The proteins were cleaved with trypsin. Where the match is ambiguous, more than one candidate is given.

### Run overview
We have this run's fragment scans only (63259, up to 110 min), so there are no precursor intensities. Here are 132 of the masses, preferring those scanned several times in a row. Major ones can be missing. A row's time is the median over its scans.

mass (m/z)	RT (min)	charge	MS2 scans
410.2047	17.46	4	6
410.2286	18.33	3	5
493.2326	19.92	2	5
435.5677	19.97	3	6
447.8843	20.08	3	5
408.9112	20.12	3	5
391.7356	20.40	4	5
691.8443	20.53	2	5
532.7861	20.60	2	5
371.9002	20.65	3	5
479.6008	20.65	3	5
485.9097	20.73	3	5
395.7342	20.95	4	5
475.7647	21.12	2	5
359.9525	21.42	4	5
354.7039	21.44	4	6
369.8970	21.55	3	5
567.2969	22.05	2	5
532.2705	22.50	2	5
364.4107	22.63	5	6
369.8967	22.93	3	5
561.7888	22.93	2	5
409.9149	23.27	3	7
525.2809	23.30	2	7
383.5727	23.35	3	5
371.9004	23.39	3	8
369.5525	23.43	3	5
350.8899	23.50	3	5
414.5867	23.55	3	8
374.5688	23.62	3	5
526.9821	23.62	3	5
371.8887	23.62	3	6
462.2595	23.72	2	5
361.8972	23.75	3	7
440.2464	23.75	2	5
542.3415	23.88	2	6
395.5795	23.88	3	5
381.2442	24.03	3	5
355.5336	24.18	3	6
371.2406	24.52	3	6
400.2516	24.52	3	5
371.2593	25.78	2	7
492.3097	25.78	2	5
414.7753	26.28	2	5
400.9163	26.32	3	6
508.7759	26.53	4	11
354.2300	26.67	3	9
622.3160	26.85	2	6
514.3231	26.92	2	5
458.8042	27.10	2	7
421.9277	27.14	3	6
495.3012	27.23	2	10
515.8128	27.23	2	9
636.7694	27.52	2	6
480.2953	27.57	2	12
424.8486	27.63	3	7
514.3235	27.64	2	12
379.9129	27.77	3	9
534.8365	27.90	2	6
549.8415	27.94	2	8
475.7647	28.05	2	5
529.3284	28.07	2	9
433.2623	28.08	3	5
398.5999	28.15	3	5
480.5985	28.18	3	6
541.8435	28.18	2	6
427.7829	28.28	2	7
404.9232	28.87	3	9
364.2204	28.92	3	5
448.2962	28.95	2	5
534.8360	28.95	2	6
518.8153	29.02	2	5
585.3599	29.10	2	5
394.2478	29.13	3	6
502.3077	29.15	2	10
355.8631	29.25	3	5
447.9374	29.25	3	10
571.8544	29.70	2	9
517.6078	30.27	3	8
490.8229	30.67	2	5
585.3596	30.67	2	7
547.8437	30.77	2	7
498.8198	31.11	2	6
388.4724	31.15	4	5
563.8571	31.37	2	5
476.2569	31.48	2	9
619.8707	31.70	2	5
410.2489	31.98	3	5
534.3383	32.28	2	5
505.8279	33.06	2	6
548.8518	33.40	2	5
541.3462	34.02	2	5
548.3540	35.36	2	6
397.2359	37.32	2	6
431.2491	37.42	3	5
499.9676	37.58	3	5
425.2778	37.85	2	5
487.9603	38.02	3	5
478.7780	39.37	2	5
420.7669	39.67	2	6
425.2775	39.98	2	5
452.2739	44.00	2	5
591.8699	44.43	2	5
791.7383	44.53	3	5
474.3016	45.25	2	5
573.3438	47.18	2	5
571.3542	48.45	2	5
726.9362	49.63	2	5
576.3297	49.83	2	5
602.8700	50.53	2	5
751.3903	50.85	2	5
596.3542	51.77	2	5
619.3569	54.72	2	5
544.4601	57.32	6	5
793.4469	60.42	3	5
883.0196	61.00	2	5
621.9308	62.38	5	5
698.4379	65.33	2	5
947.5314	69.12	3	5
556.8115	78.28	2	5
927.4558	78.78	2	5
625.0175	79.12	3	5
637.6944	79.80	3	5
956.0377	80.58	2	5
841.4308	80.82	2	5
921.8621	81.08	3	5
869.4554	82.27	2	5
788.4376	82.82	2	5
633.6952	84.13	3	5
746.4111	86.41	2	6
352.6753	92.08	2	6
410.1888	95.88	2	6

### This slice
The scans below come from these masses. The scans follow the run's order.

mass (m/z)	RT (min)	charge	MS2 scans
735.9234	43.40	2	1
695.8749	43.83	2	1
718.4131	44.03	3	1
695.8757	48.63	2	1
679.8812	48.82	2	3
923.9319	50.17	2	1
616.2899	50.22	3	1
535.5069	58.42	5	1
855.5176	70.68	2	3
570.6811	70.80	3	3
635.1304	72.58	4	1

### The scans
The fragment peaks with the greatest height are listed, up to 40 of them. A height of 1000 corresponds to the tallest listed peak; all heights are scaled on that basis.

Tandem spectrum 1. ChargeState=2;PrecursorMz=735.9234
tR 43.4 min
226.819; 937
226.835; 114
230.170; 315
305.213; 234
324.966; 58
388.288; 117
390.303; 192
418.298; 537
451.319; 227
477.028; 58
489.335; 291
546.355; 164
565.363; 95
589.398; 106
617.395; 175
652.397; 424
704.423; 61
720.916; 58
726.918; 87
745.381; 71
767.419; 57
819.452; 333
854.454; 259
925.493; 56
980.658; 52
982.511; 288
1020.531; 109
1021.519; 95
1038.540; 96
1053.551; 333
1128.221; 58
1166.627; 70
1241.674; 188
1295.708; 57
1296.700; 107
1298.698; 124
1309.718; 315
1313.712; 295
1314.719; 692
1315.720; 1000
Best candidate: [+304.2071]-LAGASDSNK[+304.2071] [confident]
Labelled peaks: 305.213: intact tag, 390.303: a1, 418.298: b1, 451.319: y1, 489.335: b2, 546.355: b3, 565.363: y2, 589.398: a4, 617.395: b4, 652.397: y3, 704.423: b5, 726.918: p-H2O 2+, 767.419: y4, 819.452: b6, 854.454: y5, 925.493: y6, 982.511: y7, 1020.531: b8, 1053.551: y8

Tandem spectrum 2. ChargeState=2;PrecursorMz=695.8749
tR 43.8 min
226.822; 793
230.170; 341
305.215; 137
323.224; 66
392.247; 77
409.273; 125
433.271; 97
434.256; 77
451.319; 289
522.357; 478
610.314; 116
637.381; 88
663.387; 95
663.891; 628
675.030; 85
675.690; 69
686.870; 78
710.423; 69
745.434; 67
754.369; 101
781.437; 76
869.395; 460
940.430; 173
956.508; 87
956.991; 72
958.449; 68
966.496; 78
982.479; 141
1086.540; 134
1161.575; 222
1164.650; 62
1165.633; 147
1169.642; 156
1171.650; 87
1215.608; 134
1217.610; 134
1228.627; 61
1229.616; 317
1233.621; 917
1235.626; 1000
Best candidate: [+304.2071]-SW[+31.9898]GSDAK[+304.2071] [probable]
Labelled peaks: 305.215: intact tag, 392.247: b1, 451.319: y1, 522.357: y2, 610.314: b2, 637.381: y3, 686.870: p-H2O 2+, 754.369: b4, 781.437: y5, 869.395: b5, 940.430: b6, 982.479: y6-NH3

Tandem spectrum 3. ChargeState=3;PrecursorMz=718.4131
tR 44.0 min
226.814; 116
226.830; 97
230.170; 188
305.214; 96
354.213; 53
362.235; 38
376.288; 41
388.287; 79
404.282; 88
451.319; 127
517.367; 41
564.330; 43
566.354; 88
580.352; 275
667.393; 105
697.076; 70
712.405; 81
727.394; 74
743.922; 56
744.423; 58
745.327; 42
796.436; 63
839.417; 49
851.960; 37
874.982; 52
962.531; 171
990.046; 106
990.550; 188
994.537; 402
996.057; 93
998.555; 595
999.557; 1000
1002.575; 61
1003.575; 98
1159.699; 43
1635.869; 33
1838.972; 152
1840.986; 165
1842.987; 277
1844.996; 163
Best candidate: [+304.2071]-GTTYK[+304.2071]PTESEK[+304.2071] [confident]
Labelled peaks: 305.214: intact tag, 362.235: b1, 451.319: y1, 564.330: b3, 667.393: y3, 712.405: p-H2O 3+, 727.394: b4, 743.922: b8 2+, 744.423: b8 2+ 13C, 796.436: y4, 851.960: b10 2+, 994.537: y6, 1159.699: b5

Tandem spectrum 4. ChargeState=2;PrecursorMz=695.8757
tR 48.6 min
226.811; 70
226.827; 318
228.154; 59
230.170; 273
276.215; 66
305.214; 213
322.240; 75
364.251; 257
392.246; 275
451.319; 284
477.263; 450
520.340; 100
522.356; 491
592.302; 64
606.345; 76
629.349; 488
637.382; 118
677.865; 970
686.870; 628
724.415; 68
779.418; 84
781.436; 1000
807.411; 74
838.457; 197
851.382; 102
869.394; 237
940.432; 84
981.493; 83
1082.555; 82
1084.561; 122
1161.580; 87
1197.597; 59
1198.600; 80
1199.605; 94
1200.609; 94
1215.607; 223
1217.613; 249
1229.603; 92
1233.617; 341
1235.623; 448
Same precursor as scan 2, but 5 min later. Shared peaks include that scan's b1, b5, b6, y1, y2, y3 and y5.
Best candidate: [+304.2071]-SW[+31.9898]GSDAK[+304.2071] [probable]
Labelled peaks: 305.214: intact tag, 364.251: a1, 392.246: b1, 451.319: y1, 522.356: y2, 592.302: b2-H2O, 637.382: y3, 686.870: p-H2O 2+, 724.415: y4, 781.436: y5, 851.382: b5-H2O, 869.394: b5, 940.432: b6, 981.493: y6-H2O

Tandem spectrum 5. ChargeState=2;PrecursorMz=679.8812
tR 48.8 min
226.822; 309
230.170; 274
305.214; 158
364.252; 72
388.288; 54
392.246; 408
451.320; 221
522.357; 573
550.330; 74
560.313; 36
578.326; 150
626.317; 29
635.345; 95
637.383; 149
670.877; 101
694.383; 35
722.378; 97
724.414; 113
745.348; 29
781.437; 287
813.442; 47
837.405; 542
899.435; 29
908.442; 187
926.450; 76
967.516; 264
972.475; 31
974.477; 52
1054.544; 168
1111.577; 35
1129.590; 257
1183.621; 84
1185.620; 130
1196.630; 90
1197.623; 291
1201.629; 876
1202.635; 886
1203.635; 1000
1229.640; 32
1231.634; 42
Compared with scan 2, this peptide measures about 31.99 Da lighter. Recurring here: scan 2's b1, y1, y2, y3 and y5. Moved by the same mass: that scan's b2 to 578.326, b4 to 722.378, b5 to 837.405, b6 to 908.442.
Best candidate: [+304.2071]-SWGSDAK[+304.2071] [confident]
Labelled peaks: 305.214: intact tag, 364.252: a1, 392.246: b1, 451.320: y1, 522.357: y2, 550.330: a2, 560.313: b2-H2O, 578.326: b2, 635.345: b3, 637.383: y3, 670.877: p-H2O 2+, 694.383: a4, 722.378: b4, 724.414: y4, 781.437: y5, 837.405: b5, 908.442: b6, 967.516: y6

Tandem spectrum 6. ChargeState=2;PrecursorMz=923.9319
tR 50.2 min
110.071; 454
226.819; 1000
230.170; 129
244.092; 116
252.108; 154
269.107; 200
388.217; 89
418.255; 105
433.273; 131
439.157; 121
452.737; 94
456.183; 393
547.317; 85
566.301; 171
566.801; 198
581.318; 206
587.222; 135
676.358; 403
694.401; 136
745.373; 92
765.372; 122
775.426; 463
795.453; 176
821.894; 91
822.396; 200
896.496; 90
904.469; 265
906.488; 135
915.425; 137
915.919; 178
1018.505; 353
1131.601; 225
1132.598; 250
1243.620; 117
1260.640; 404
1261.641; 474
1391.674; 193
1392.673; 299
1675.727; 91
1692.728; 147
Best candidate: [+304.2071]-QNEVENLEMHNEG [confident]
Labelled peaks: 110.071: immonium H, 244.092: internal-NE, 252.108: internal-HN, 269.107: internal-MH, 433.273: b1, 439.157: y4-NH3, 456.183: y4, 547.317: b2, 587.222: y5, 676.358: b3, 775.426: b4, 821.894: b11 2+, 904.469: b5, 915.425: p-NH3 2+, 915.919: p-NH3 2+ 13C, 1018.505: b6, 1131.601: b7, 1132.598: b7 13C, 1243.620: b8-NH3, 1260.640: b8, 1261.641: b8 13C, 1391.674: b9, 1392.673: b9 13C

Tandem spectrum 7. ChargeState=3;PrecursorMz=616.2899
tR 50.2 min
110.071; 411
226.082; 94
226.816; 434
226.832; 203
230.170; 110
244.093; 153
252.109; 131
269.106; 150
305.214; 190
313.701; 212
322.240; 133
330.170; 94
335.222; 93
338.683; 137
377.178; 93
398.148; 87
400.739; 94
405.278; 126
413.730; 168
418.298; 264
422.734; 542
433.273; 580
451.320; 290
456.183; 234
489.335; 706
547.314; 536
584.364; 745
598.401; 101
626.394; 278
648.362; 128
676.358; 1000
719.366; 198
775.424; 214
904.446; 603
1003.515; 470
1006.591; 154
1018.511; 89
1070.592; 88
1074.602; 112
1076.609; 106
The same neutral mass as scan 6, in a different charge state and at about the same time. The peaks in common include that scan's b1, b2, b3, b4, b6 and y4.
Best candidate: [+304.2071]-QNEVENLEMHNEG [confident]
Labelled peaks: 110.071: immonium H, 305.214: intact tag, 398.148: internal-EMH, 405.278: a1, 433.273: b1, 456.183: y4, 547.314: b2, 648.362: a3, 676.358: b3, 775.424: b4, 1018.511: b6

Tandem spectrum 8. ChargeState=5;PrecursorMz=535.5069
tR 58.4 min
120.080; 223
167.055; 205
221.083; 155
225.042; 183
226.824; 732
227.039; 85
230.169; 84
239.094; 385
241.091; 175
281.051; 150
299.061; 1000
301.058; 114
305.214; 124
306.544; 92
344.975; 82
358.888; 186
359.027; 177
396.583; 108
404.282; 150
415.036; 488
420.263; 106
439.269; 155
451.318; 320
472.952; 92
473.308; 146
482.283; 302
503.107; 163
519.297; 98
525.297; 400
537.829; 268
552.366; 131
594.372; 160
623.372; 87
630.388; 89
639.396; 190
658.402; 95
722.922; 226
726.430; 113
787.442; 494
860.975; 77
Best candidate: [+304.2071]-K[+304.2071]AHEIAGEEFNLSSTK[+304.2071] [confident]
Labelled peaks: 120.080: immonium F, 305.214: intact tag, 358.888: b4 3+, 396.583: b5 3+, 420.263: y5 2+, 439.269: b7 3+, 451.318: y1, 473.308: b3 2+, 482.283: b8 3+, 525.297: b9 3+, 537.829: b4 2+, 552.366: y2, 594.372: b5 2+, 639.396: y3, 658.402: b7 2+, 722.922: b8 2+, 726.430: y4, 787.442: b9 2+, 860.975: b10 2+

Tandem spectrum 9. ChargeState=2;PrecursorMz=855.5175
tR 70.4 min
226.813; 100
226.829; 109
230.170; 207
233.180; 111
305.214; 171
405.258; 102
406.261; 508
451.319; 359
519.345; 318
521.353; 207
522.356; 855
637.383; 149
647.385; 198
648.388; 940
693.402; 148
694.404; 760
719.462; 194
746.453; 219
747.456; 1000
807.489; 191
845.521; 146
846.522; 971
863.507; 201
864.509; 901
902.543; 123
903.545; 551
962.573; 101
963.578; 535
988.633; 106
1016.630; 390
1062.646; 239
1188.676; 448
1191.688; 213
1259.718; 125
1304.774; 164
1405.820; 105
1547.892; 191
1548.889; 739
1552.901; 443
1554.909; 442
Best candidate: [+304.2071]-TIEVVGIGDAK[+304.2071] [confident]
Labelled peaks: 305.214: intact tag, 406.261: b1, 451.319: y1, 519.345: b2, 522.356: y2, 637.383: y3, 648.388: b3, 694.404: y4, 719.462: a4, 747.456: b4, 807.489: y5, 846.522: b5, 864.509: y6, 903.545: b6, 963.578: y7, 988.633: a7, 1016.630: b7, 1062.646: y8, 1188.676: b9, 1191.688: y9, 1259.718: b10, 1304.774: y10

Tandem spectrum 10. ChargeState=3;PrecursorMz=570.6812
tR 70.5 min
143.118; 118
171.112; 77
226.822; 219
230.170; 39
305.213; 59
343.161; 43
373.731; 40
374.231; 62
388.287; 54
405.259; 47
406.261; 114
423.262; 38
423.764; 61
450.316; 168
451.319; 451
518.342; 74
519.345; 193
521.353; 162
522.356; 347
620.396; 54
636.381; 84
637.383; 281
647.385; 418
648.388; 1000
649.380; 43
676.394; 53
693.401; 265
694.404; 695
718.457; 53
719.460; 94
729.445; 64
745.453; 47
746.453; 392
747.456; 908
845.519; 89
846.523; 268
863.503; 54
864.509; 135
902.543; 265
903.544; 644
The same neutral mass as scan 9, in a different charge state and at about the same time. The peaks in common include that scan's b4, b5, b6, y1, y2, y3, y4 and y6.
Best candidate: [+304.2071]-TIEVVGIGDAK[+304.2071] [confident]
Labelled peaks: 143.118: internal-GI-CO, 171.112: internal-GI, 305.213: intact tag, 343.161: internal-GIGD, 406.261: b1, 451.319: y1, 519.345: b2, 522.356: y2, 620.396: a3, 637.383: y3, 648.388: b3, 676.394: y4-H2O, 694.404: y4, 719.460: a4, 729.445: b4-H2O, 747.456: b4, 846.523: b5, 864.509: y6, 903.544: b6

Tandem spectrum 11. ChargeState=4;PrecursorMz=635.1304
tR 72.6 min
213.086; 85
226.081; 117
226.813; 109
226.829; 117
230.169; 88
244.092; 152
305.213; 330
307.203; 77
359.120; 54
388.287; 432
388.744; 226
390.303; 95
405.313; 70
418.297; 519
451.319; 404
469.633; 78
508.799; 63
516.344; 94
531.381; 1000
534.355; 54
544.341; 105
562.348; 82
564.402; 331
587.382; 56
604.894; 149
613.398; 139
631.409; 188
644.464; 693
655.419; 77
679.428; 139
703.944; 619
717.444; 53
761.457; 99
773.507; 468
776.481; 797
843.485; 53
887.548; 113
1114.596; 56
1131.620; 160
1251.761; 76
Best candidate: [+304.2071]-LILENEDPTK[+304.2071]PDLK[+304.2071] [confident]
Labelled peaks: 213.086: internal-DP, 226.081: internal-EN-H2O, 244.092: internal-EN, 305.213: intact tag, 359.120: internal-NED, 388.744: y4 2+, 390.303: a1, 418.297: b1, 451.319: y1, 469.633: y7 3+, 516.344: internal-TK[+304.2071]-H2O, 531.381: b2, 534.355: internal-TK[+304.2071], 564.402: y2, 604.894: y5 2+, 613.398: internal-PTK[+304.2071]-H2O, 631.409: internal-PTK[+304.2071], 644.464: b3, 655.419: y6 2+, 679.428: y3, 703.944: y7 2+, 761.457: y8 2+, 773.507: b4, 776.481: y4, 843.485: internal-PTK[+304.2071]PD, 887.548: b5, 1114.596: b7-NH3, 1131.620: b7

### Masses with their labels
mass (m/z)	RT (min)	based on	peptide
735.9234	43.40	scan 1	[+304.2071]-LAGASDSNK[+304.2071]
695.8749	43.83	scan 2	[+304.2071]-SW[+31.9898]GSDAK[+304.2071]
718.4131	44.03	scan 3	[+304.2071]-GTTYK[+304.2071]PTESEK[+304.2071]
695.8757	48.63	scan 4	[+304.2071]-SW[+31.9898]GSDAK[+304.2071]
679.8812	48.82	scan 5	[+304.2071]-SWGSDAK[+304.2071]
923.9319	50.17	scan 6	[+304.2071]-QNEVENLEMHNEG
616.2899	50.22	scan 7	[+304.2071]-QNEVENLEMHNEG
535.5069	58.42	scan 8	[+304.2071]-K[+304.2071]AHEIAGEEFNLSSTK[+304.2071]
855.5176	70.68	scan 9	[+304.2071]-TIEVVGIGDAK[+304.2071]
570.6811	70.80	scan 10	[+304.2071]-TIEVVGIGDAK[+304.2071]
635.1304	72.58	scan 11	[+304.2071]-LILENEDPTK[+304.2071]PDLK[+304.2071]